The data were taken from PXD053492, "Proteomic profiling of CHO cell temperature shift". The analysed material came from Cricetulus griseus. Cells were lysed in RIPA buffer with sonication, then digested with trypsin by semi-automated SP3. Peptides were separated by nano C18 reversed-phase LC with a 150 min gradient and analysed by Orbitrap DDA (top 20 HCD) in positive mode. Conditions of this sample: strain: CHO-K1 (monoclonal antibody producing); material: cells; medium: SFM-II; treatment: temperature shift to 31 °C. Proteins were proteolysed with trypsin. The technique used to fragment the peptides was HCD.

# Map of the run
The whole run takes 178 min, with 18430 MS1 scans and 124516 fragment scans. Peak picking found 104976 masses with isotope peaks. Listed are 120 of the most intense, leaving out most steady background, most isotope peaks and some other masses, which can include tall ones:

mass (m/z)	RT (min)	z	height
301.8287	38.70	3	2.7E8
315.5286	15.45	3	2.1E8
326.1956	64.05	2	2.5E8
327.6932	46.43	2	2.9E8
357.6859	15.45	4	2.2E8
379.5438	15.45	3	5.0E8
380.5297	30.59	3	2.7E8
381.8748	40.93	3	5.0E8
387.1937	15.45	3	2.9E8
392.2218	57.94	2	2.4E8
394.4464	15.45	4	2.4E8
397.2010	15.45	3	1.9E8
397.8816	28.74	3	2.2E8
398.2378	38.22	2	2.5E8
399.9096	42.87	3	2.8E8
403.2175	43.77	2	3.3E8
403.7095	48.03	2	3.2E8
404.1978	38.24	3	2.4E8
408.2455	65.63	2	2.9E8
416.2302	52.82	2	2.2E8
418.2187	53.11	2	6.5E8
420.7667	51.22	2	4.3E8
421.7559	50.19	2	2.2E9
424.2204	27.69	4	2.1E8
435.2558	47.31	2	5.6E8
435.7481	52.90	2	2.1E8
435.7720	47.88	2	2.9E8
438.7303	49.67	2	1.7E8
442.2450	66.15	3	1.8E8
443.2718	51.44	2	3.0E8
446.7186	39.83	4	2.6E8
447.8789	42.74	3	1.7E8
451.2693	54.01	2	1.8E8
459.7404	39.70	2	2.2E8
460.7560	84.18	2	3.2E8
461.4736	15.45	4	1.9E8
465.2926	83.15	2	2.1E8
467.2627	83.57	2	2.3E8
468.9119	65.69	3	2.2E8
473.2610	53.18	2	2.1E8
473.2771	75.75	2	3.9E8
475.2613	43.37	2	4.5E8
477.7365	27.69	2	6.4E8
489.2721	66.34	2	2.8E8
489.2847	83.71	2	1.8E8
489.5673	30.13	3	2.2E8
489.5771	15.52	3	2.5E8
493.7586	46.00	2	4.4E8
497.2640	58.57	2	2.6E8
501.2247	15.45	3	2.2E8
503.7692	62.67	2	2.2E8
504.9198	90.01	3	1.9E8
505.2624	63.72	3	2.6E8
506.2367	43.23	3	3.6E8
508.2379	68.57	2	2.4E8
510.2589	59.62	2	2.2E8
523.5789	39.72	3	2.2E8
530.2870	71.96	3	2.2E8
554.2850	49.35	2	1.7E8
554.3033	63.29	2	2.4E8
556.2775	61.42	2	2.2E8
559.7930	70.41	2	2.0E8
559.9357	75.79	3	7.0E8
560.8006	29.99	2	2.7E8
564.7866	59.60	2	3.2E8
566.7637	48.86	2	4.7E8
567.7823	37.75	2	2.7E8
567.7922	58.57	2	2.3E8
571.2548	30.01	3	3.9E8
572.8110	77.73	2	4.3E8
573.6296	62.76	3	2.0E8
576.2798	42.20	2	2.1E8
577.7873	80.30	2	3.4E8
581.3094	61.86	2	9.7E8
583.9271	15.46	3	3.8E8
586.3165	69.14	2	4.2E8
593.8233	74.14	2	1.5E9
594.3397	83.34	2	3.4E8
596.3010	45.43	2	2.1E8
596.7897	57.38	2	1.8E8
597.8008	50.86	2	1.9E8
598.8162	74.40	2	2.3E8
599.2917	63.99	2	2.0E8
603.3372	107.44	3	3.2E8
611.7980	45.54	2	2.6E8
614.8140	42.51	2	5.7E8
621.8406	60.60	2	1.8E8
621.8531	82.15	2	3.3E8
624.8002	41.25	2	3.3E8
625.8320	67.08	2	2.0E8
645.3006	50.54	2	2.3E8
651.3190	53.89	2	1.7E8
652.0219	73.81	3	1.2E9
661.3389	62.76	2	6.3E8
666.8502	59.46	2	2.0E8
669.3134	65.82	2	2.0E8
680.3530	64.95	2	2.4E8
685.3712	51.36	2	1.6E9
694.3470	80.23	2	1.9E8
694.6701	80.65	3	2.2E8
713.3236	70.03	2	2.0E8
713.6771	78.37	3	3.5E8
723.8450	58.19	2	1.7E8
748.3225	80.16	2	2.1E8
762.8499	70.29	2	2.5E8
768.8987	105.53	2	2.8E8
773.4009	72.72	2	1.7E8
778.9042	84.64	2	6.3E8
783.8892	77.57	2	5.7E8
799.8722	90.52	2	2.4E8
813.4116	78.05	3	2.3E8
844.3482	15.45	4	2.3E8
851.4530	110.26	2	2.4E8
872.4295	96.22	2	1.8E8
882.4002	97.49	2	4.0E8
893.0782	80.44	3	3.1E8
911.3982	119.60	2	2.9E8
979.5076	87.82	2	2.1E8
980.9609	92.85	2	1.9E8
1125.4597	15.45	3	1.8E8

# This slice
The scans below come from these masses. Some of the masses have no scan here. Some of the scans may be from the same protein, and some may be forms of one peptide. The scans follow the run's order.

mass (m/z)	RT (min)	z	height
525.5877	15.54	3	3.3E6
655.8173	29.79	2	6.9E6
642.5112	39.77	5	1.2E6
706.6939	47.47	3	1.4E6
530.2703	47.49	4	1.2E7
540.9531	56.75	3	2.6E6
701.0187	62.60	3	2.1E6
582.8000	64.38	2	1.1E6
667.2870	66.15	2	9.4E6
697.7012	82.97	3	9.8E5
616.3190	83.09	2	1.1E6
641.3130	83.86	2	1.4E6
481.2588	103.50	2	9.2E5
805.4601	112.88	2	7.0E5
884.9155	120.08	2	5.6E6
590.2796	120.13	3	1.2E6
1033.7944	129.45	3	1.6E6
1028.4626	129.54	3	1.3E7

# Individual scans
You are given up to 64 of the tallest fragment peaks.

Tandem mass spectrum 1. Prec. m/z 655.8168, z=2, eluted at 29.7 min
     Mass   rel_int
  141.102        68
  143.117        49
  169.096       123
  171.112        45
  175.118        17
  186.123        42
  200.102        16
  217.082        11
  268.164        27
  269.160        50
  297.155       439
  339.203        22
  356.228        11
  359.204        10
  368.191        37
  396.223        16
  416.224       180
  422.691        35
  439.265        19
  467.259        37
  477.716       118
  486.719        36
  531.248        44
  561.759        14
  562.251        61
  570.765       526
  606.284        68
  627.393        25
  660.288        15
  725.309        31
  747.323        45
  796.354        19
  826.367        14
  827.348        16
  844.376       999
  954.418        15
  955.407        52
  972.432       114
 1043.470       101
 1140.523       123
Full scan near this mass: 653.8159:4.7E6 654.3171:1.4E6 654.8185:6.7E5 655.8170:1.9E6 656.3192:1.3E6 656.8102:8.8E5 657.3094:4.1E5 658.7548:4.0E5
Candidates, best first:
- VAPAQPSEDGPSR: 99%
Ion assignments: int AP-28 (141.102), a2 (143.117), int AP (169.096), b2 (171.112), y1 (175.118), int AQ (200.102), int SE (217.082), b3 (268.164), int PAQ (297.155), b4 (339.203), y3 (359.204), int APAQ (368.191), y4 (416.224), y8^2 (422.691), a5 (439.265), b5 (467.259), y9-18^2 (477.716), y9^2 (486.719), y5 (531.248), y11-18^2 (561.759), y11-17^2 (562.251), y11^2 (570.765), y12^2 (606.284), y6 (660.288), y7 (747.323), y8-18 (826.367), y8-17 (827.348), y8 (844.376), y9-18 (954.418), y9-17 (955.407), y9 (972.432), y10 (1043.470), y11 (1140.523)

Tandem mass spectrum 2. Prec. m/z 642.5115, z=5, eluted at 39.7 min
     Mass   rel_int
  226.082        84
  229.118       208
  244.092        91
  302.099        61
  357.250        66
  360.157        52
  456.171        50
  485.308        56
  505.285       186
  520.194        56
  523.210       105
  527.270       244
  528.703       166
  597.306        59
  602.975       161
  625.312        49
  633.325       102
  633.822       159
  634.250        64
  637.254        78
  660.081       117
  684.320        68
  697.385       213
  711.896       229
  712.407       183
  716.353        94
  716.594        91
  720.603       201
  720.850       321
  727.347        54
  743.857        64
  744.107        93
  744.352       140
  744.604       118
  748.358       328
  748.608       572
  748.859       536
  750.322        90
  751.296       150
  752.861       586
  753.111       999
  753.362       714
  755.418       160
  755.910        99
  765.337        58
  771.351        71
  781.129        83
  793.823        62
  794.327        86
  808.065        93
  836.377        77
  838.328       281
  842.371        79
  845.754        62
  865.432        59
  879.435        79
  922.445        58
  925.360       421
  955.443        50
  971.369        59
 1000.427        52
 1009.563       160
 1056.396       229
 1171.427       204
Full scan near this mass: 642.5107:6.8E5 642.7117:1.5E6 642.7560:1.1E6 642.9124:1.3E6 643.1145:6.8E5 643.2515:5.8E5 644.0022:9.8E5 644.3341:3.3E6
Candidates, best first:
- SLENETLNKEEDC[Carbamidomethyl]HSPTSKPSKPDQPLK: 90%
Ion assignments: y3 (357.250), y4 (485.308), y9^2 (505.285), y16^3 (602.975), y18^3 (684.320), y6 (697.385), y13^2 (711.896), y19^3 (727.347), y14^2 (755.418), y21^3 (808.065), y22^3 (845.754), y23^3 (879.435), y24^3 (922.445), y9 (1009.563)
Probable co-eluting peptide: IDMSSNNGC[Carbamidomethyl]MR [z=2] - b2 (229.118), b3 (360.157), y4 (523.210), y5 (637.254), y6 (751.296), y7 (838.328), y8 (925.360), y9 (1056.396), y10 (1171.427)

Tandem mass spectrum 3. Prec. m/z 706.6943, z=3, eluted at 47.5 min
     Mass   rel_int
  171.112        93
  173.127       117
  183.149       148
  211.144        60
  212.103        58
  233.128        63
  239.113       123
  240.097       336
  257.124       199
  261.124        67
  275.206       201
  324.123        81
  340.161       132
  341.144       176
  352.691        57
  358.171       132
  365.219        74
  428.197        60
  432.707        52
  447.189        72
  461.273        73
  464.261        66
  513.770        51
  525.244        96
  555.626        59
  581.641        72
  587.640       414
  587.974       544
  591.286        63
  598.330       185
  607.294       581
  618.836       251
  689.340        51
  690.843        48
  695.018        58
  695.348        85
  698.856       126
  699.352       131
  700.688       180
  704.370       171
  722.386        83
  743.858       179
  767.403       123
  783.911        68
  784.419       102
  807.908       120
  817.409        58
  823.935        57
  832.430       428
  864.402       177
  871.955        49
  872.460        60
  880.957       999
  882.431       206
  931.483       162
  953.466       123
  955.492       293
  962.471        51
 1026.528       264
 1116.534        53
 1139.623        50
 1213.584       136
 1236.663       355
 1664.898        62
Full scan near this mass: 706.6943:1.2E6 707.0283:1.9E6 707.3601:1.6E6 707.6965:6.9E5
Candidates, best first:
- QQTPPGLC[Carbamidomethyl]PLAGNSVHADKK: 99%
Ion assignments: int GL (171.112), int PL-28 (183.149), int PL (211.144), b2-18 (239.113), b2-17 (240.097), b2 (257.124), y2 (275.206), b3-18 (340.161), b3-17 (341.144), b3 (358.171), int PPGL (365.219), int PGLC[Carbamidomethyl] (428.197), y4 (461.273), y10^2 (513.770), int PPGLC[Carbamidomethyl] (525.244), y17^3 (587.640), y17^3 iso1 (587.974), b6-18 (591.286), y5 (598.330), y12^2 (618.836), y13^2 (698.856), y13^2 iso1 (699.352), precursor-18^3 (700.688), b7-18 (704.370), b7 (722.386), y7-17 (767.403), y15^2 (783.911), y7 (784.419), y16^2 (832.430), b8-18 (864.402), y17-18^2 (871.955), y17-18^2 iso1 (872.460), y17^2 (880.957), y18^2 (931.483), y9 (955.492), y10 (1026.528), y11 (1139.623), y12 (1236.663)
Probable co-eluting peptide: TVPYADPDHASLK [z=2] - y8 (882.431), y9 (953.466), y10 (1116.534), y11 (1213.584)

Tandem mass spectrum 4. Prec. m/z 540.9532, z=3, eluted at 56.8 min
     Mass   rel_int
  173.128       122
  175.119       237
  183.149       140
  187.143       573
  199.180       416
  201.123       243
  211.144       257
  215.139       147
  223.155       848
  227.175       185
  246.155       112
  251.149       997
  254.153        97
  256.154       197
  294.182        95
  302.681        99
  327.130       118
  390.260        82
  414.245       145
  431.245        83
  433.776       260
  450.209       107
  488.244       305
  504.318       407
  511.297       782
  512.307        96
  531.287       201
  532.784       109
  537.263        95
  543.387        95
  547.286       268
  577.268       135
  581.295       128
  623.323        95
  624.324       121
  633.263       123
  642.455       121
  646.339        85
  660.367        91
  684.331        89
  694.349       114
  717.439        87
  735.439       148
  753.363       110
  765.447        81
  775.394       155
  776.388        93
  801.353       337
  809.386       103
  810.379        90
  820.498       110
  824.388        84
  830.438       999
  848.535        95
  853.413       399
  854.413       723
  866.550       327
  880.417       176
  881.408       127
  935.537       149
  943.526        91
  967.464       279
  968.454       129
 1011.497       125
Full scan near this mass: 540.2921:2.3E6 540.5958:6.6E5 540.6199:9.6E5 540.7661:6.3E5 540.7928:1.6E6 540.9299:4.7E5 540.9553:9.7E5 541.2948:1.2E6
Candidates, best first:
- M[Oxidation]REEAPAPLVPPAAR: 99%
Ion assignments: y1 (175.119), y2 (246.155), y5^2 (256.154), y4 (414.245), y5 (511.297), b5 (633.263), b7 (801.353), y8 (820.498), b9 (1011.497)
Probable co-eluting peptide: HLPNDPLFK [z=2] - b2 (251.149), y2 (294.182), y4 (504.318), b5 (577.268), y7 (830.438), y8 (943.526)

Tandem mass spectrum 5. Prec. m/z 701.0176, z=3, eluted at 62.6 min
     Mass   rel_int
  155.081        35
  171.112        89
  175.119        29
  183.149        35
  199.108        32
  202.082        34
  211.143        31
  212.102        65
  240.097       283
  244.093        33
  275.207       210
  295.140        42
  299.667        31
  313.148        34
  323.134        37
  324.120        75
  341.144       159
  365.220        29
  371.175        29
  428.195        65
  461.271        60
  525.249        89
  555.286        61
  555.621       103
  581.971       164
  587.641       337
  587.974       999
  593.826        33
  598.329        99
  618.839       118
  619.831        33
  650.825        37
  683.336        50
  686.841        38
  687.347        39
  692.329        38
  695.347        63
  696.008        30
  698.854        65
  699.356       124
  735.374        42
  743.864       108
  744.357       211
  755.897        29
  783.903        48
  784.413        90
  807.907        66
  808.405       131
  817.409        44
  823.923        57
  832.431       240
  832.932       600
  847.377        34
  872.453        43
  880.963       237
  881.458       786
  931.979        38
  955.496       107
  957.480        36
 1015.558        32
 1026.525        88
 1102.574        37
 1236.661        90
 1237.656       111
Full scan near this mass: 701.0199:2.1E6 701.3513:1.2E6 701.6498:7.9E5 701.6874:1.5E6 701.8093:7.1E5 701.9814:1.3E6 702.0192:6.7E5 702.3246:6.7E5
Compared with scan 3, the neutral mass is about 17.03 Da lighter. The peaks in common include scan 3's y10, y12, y12^2, y13^2, y15^2, y16^2, y17^2 and y17^3. Moved by the same mass: scan 3's b2 to 240.097, b3 to 341.144.
Candidates, best first:
- [Gln->pyro-Glu]-QQTPPGLC[Carbamidomethyl]PLAGNSVHADKK: 99%
Ion assignments: int PG (155.081), int GL (171.112), int PL-28 (183.149), int TP (199.108), int NS (202.082), int PL (211.143), a2 (212.102), b2 (240.097), y2 (275.207), y5^2 (299.667), a3 (313.148), b3-18 (323.134), b3-17 (324.120), b3 (341.144), int PPGL (365.220), int LC[Carbamidomethyl]P (371.175), int PGLC[Carbamidomethyl] (428.195), y4 (461.271), int PPGLC[Carbamidomethyl] (525.249), y17^3 (587.641), y5 (598.329), y12^2 (618.839), b7-18 (687.347), precursor-17^3 (695.347), y13^2 (698.854), y15^2 (783.903), y16-17^2 (823.923), y16^2 (832.431), b8-18 (847.377), y17-17^2 (872.453), y17^2 (880.963), y8-17 (881.458), y9 (955.496), y10 (1026.525), y12 (1236.661), y12 iso1 (1237.656)

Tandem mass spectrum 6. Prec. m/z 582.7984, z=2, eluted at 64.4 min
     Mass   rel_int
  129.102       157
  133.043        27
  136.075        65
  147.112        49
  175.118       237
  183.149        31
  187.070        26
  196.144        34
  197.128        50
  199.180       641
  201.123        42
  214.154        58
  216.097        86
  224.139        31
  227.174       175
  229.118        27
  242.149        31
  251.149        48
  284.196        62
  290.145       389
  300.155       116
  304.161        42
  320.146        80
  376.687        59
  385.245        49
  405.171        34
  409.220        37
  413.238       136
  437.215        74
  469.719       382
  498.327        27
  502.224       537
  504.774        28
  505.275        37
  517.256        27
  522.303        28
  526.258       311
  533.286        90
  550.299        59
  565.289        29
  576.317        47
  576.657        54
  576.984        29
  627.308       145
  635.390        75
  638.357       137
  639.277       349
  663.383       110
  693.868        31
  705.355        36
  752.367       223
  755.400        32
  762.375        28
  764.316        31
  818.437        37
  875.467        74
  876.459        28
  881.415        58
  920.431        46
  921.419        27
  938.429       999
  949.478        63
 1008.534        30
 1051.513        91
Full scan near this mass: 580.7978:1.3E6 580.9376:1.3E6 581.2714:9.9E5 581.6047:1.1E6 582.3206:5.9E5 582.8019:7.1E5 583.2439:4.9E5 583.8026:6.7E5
Candidates, best first:
- LLGETTMANSK: 95%
Ion assignments: y1-18 (129.102), y1 (147.112), int GE (187.070), a2 (199.180), b2 (227.174), b3 (284.196), int LGE (300.155), y7^2 (376.687), a4 (385.245), b4 (413.238), y9^2 (469.719), y10-18^2 (517.256), y10^2 (526.258), y7 (752.367), y8 (881.415), y9-18 (920.431), y9 (938.429), y10 (1051.513)

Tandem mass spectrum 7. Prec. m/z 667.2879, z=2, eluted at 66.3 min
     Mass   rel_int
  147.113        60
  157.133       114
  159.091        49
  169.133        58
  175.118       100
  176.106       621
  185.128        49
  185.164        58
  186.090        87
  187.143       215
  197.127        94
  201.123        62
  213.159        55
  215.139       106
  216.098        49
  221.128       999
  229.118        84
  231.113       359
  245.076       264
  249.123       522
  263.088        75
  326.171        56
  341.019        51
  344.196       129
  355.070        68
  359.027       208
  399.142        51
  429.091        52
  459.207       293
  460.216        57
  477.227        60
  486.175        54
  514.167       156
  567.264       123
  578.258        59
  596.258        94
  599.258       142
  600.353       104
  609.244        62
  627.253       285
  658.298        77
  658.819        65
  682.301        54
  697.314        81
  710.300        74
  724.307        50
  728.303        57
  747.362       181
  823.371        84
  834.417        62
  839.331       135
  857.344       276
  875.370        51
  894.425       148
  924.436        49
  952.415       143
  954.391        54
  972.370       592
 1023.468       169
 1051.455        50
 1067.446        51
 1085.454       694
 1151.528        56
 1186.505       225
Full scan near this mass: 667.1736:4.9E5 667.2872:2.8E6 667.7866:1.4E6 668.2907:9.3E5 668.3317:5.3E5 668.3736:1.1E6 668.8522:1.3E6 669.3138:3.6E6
Candidates, best first:
- FTLDC[Carbamidomethyl]THPVED: 99%
Ion assignments: int PV-28 (169.133), int TL-28 (187.143), int PV (197.127), int LD-28 (201.123), int TL (215.139), a2 (221.128), int LD (229.118), b2-18 (231.113), y2-18 (245.076), b2 (249.123), y2 (263.088), int PVE (326.171), b3-18 (344.196), int C[Carbamidomethyl]TH (399.142), y4 (459.207), int DC[Carbamidomethyl]TH (514.167), y5-18 (578.258), y6 (697.314), y7-18 (839.331), y7 (857.344), b7 (875.370), y8 (972.370), y9-18 (1067.446), y9 (1085.454), y10 (1186.505)

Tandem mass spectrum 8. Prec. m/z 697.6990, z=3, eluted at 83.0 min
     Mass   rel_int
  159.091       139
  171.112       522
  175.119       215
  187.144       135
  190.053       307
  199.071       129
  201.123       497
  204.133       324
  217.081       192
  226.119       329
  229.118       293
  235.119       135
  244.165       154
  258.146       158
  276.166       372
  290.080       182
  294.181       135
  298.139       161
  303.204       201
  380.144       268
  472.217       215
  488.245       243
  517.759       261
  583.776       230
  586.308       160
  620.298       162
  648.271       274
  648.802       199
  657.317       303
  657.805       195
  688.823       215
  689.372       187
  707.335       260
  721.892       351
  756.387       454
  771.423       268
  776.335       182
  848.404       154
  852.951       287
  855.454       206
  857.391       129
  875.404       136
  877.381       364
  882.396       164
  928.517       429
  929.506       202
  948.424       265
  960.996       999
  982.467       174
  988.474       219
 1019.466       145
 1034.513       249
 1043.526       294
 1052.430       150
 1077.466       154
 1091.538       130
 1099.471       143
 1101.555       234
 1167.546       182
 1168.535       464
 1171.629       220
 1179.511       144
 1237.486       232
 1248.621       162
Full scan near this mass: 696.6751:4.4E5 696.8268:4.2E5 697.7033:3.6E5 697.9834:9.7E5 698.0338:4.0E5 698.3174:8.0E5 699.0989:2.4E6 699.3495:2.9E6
Candidates, best first:
- AVSEYVSAIKDPSNLDVVGK: 99%
Ion assignments: b2 (171.112), y2 (204.133), b3 (258.146), y3 (303.204), int SEY (380.144), y11^2 (586.308), y14^2 (721.892), y15^2 (771.423), y16^2 (852.951), y9 (928.517), y18^2 (960.996), y10 (1043.526), y11 (1171.629)
Probable co-eluting peptide: HFIMQVVC[Carbamidomethyl]EATQC[Carbamidomethyl]PDTR [z=3] - y1 (175.119), y2 (276.166), y4 (488.245), y5 (648.271), b5 (657.317), b6 (756.387), y6 (776.335), b7 (855.454), y7 (877.381), y9 (1077.466), y10 (1237.486)

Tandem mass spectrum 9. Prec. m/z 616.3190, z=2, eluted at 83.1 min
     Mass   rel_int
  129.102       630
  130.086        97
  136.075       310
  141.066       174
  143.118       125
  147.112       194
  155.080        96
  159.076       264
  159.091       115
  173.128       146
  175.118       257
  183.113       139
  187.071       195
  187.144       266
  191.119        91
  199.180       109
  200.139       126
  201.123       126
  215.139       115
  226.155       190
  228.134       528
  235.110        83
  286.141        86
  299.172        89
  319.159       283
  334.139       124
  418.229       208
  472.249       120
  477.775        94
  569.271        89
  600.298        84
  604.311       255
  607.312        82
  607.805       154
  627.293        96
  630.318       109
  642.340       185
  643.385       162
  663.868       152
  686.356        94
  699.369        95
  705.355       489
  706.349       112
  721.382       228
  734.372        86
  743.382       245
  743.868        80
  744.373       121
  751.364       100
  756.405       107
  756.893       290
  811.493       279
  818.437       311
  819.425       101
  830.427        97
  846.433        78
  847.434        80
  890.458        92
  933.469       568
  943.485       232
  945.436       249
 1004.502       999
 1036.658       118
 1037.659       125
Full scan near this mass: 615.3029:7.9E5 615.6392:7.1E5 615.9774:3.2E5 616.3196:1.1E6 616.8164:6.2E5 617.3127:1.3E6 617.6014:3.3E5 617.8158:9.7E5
Candidates, best first:
- AGVADLTWVGDK: 99%
Ion assignments: y1-18 (129.102), y1-17 (130.086), y1 (147.112), immonium W (159.091), a3 (200.139), b3 (228.134), int VAD (286.141), b4 (299.172), y3 (319.159), y4 (418.229), y5 (604.311), precursor-18^2 (607.312), precursor-17^2 (607.805), y6 (705.355), y7 (818.437), y8 (933.469), y9 (1004.502)

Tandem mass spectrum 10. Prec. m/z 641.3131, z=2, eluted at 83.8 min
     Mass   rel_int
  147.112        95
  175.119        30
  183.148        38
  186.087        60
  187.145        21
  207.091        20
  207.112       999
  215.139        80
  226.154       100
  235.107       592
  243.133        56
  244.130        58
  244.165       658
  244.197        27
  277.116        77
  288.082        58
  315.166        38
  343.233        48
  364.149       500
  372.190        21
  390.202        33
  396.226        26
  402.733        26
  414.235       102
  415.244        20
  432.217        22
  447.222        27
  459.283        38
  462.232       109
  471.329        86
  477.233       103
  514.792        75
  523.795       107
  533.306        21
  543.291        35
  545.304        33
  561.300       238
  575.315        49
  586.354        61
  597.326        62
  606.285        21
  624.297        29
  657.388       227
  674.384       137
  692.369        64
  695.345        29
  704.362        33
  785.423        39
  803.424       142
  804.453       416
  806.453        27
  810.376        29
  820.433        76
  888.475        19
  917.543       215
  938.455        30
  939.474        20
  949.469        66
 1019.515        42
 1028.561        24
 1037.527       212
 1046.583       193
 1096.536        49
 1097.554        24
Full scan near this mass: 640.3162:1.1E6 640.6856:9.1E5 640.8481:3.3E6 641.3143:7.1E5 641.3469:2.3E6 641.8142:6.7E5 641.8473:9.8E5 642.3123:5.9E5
Candidates, best first:
- ANFEQFLQER: 90%
Ion assignments: y1 (175.119), b2 (186.087), y3 (432.217), y4 (545.304), y5 (692.369), y6 (820.433), y7 (949.469), y8 (1096.536)

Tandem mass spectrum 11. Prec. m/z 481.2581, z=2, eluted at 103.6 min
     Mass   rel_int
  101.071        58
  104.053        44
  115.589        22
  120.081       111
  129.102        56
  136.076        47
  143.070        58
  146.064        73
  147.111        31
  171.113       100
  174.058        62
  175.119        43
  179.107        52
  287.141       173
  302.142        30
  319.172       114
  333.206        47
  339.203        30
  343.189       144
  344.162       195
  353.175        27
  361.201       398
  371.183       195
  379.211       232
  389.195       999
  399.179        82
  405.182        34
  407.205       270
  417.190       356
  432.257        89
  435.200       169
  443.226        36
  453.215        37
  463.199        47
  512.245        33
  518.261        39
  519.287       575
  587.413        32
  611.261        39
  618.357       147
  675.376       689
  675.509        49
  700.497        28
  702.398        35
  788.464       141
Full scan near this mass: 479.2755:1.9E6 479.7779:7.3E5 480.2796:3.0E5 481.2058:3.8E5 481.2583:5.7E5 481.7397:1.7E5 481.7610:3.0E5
Candidates, best first:
- [Acetyl]-MLGVSLGSR: 99%
Ion assignments: immonium M (104.053), a1 (146.064), b1 (174.058), y1 (175.119), b2 (287.141), y3-17 (302.142), y3 (319.172), b3 (344.162), y4 (432.257), b4 (443.226), y5 (519.287), y6 (618.357), y7 (675.376), y8 (788.464)

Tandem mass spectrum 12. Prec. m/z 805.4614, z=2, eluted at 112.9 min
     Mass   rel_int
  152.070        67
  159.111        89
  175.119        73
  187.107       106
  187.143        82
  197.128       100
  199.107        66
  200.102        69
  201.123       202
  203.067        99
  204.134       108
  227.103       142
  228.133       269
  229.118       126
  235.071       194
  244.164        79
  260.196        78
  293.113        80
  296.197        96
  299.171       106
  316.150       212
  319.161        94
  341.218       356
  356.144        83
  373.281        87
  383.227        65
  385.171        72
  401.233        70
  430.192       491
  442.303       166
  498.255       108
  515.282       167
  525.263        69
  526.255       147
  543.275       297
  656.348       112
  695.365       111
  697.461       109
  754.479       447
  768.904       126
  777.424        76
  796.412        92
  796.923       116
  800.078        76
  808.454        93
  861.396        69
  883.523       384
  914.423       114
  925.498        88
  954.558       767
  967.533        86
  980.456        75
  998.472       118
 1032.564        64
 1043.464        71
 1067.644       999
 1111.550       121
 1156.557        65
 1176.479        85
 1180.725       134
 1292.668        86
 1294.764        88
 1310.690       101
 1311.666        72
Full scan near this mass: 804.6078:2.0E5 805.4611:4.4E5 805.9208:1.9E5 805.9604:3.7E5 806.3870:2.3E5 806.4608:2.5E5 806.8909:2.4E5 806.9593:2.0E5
Candidates, best first:
- SDLNILAEGPNLIIK: 99%
Ion assignments: int DL-28 (201.123), b2 (203.067), int LN (228.133), int DL (229.118), y2 (260.196), b3 (316.150), int LNI (341.218), y3 (373.281), b4 (430.192), a5 (515.282), b5-18 (525.263), b5-17 (526.255), b5 (543.275), y6 (697.461), y7 (754.479), y8 (883.523), y9 (954.558), y10 (1067.644), y11 (1180.725), y12 (1294.764)

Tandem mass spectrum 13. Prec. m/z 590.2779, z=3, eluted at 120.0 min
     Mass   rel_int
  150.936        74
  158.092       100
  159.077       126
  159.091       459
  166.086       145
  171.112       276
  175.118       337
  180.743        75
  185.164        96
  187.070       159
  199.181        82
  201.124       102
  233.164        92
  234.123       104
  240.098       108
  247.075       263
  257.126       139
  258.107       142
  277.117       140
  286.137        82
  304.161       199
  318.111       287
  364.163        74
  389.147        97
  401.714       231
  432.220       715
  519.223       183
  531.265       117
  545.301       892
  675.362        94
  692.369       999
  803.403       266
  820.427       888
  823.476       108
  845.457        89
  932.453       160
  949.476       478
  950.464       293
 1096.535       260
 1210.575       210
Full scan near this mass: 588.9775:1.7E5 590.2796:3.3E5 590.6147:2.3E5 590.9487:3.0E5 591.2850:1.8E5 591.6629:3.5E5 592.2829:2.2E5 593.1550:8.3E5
Compared with scan 10, the neutral mass is about 487.20 Da heavier. Recurring here: scan 10's y1, y3, y4, y5, y6, y7 and y8.
Candidates, best first:
- GIMDAANFEQFLQER: 99%
Ion assignments: y1-17 (158.092), int DA-28 (159.077), b2 (171.112), y1 (175.118), int DA (187.070), int EQ-18 (240.098), int MD (247.075), int EQ (258.107), int FE (277.117), y2 (304.161), int MDA (318.111), int MDAA (389.147), y6-18^2 (401.714), y3 (432.220), y4 (545.301), y5 (692.369), y6-17 (803.403), y6 (820.427), y7-17 (932.453), y7 (949.476), y8 (1096.535), y9 (1210.575)

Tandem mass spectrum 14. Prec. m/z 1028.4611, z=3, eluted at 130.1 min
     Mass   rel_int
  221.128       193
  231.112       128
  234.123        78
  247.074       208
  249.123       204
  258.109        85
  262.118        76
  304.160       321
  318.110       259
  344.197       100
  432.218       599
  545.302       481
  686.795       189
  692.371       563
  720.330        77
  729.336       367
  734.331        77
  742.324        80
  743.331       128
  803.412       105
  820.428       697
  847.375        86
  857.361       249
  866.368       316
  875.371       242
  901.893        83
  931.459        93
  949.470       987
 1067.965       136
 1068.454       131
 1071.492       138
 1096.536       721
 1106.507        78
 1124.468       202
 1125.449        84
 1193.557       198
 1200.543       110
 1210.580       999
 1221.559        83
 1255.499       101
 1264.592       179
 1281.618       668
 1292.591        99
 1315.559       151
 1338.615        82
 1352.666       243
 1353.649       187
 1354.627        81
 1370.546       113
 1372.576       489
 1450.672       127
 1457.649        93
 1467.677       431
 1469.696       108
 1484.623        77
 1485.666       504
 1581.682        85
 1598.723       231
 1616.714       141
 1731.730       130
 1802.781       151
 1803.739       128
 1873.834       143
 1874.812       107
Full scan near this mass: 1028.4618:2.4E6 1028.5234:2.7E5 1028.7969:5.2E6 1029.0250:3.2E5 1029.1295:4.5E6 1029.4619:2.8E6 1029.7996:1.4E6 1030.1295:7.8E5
Relative to scan 13, this peptide measures about 1314.55 Da heavier. The peaks in common include that scan's y2, y3, y4, y5, y6, y7, y8 and y9. Moved by the same mass: that scan's b2 to 1485.666 (b13 here).
Candidates, best first:
- FTLDC[Carbamidomethyl]THPVEDGIMDAANFEQFLQER: 99%
Ion assignments: a2 (221.128), b2-18 (231.112), int NF-28 (234.123), int MD (247.074), b2 (249.123), int EQ (258.109), int NF (262.118), y2 (304.160), int MDA (318.110), b3-18 (344.197), y3 (432.218), y4 (545.302), b12^2 (686.795), y5 (692.371), b13-18^2 (734.331), b13^2 (743.331), y6 (820.428), a7 (847.375), b7-18 (857.361), b15^2 (866.368), b7 (875.371), b16^2 (901.893), y7-18 (931.459), y7 (949.470), b19^2 (1067.965), b9 (1071.492), y8 (1096.536), y9-17 (1193.557), b10 (1200.543), y9 (1210.580), y10-17 (1264.592), y10 (1281.618), b11 (1315.559), y11 (1352.666), b12 (1372.576), y12 (1467.677), b13 (1485.666), y13-17 (1581.682), y13 (1598.723), b14 (1616.714), b15 (1731.730), b16 (1802.781)

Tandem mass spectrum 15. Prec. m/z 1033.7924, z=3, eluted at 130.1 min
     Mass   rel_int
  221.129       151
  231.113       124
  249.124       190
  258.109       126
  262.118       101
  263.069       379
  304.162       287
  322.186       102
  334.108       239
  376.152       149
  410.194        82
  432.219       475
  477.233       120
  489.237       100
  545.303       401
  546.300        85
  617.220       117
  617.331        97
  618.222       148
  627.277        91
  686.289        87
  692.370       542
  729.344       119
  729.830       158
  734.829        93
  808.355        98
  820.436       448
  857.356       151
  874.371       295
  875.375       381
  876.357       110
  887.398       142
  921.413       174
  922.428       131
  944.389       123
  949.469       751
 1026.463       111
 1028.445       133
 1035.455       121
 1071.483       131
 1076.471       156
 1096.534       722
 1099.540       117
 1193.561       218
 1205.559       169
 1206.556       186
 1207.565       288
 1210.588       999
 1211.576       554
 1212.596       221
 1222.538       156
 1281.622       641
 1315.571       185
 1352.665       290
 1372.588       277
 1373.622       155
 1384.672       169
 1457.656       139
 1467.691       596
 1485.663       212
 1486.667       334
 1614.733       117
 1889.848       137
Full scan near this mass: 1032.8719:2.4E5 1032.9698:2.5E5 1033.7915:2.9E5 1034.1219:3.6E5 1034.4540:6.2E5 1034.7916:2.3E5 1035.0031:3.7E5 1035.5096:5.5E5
Against scan 14, the neutral mass is about 15.99 Da heavier. Recurring here: scan 14's y5, y6, y7, y8, y9, y10, y11 and y12. Shifted by that mass, divided by the ion's charge: scan 14's b15^2 to 874.371, y13 to 1614.733.
Candidates, best first:
- FTLDC[Carbamidomethyl]THPVEDGIM[Oxidation]DAANFEQFLQER: 99%
Ion assignments: a2 (221.129), b2-18 (231.113), b2 (249.124), int EQ (258.109), int NF (262.118), int M[Oxidation]D (263.069), y2 (304.162), int M[Oxidation]DA (334.108), int IM[Oxidation]D (376.152), y3 (432.219), b4 (477.233), y4 (545.303), y5 (692.370), y6 (820.436), b7-18 (857.356), b15^2 (874.371), b7 (875.375), y7 (949.469), b9 (1071.483), y8 (1096.534), y9-17 (1193.561), y9 (1210.588), y10 (1281.622), b11 (1315.571), y11 (1352.665), b12 (1372.588), y12 (1467.691), b13 (1485.663), b13 iso1 (1486.667), y13 (1614.733)

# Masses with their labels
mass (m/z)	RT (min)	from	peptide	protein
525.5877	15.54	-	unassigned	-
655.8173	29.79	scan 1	VAPAQPSEDGPSR	Eif4b
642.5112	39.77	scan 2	SLENETLNKEEDC[Carbamidomethyl]HSPTSKPSKPDQPLK	Eif4b
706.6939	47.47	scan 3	QQTPPGLC[Carbamidomethyl]PLAGNSVHADKK	Rexo2
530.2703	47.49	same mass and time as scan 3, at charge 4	QQTPPGLC[Carbamidomethyl]PLAGNSVHADKK	Rexo2
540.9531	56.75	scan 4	M[Oxidation]REEAPAPLVPPAAR	Wdr77
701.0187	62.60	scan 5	[Gln->pyro-Glu]-QQTPPGLC[Carbamidomethyl]PLAGNSVHADKK	Rexo2
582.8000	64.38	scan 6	LLGETTMANSK	Kinetochore-associated protein 1 isoform X4 (A0A9J7FYE9)
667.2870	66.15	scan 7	FTLDC[Carbamidomethyl]THPVED	Rpl22
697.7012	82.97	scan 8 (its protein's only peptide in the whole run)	AVSEYVSAIKDPSNLDVVGK	Fam120c (rests on one peptide)
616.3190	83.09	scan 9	AGVADLTWVGDK	Wdr77
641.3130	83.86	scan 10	ANFEQFLQER	Rpl22
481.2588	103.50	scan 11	[Acetyl]-MLGVSLGSR	Rexo2
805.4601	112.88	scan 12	SDLNILAEGPNLIIK	Rexo2
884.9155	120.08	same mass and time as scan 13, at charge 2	GIMDAANFEQFLQER	Rpl22
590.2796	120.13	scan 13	GIMDAANFEQFLQER	Rpl22
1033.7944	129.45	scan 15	FTLDC[Carbamidomethyl]THPVEDGIM[Oxidation]DAANFEQFLQER	Rpl22
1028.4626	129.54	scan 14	FTLDC[Carbamidomethyl]THPVEDGIMDAANFEQFLQER	Rpl22

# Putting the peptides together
- Scans 1 and 2: 2 peptides of Eukaryotic translation initiation factor 4B (Eif4b, G3IH96). These scans cover residues 450-477 and 517-529 of its 616 residues.
- Scans 3, 5, 11 and 12: 3 peptides of Oligoribonuclease, mitochondrial (Rexo2, G3I230). These scans cover residues 1-9, 70-84 and 130-149 of its 237 residues.
- Scans 4 and 9: 2 peptides of Methylosome protein WDR77 (Wdr77, A0A9J7JBS8). These scans cover residues 1-15 and 81-92 of its 342 residues.
- Scans 7, 10, 13, 14 and 15: 4 peptides of Large ribosomal subunit protein eL22 (Rpl22, A0A3L7IA10). These scans cover residues 21-46 of its 128 residues.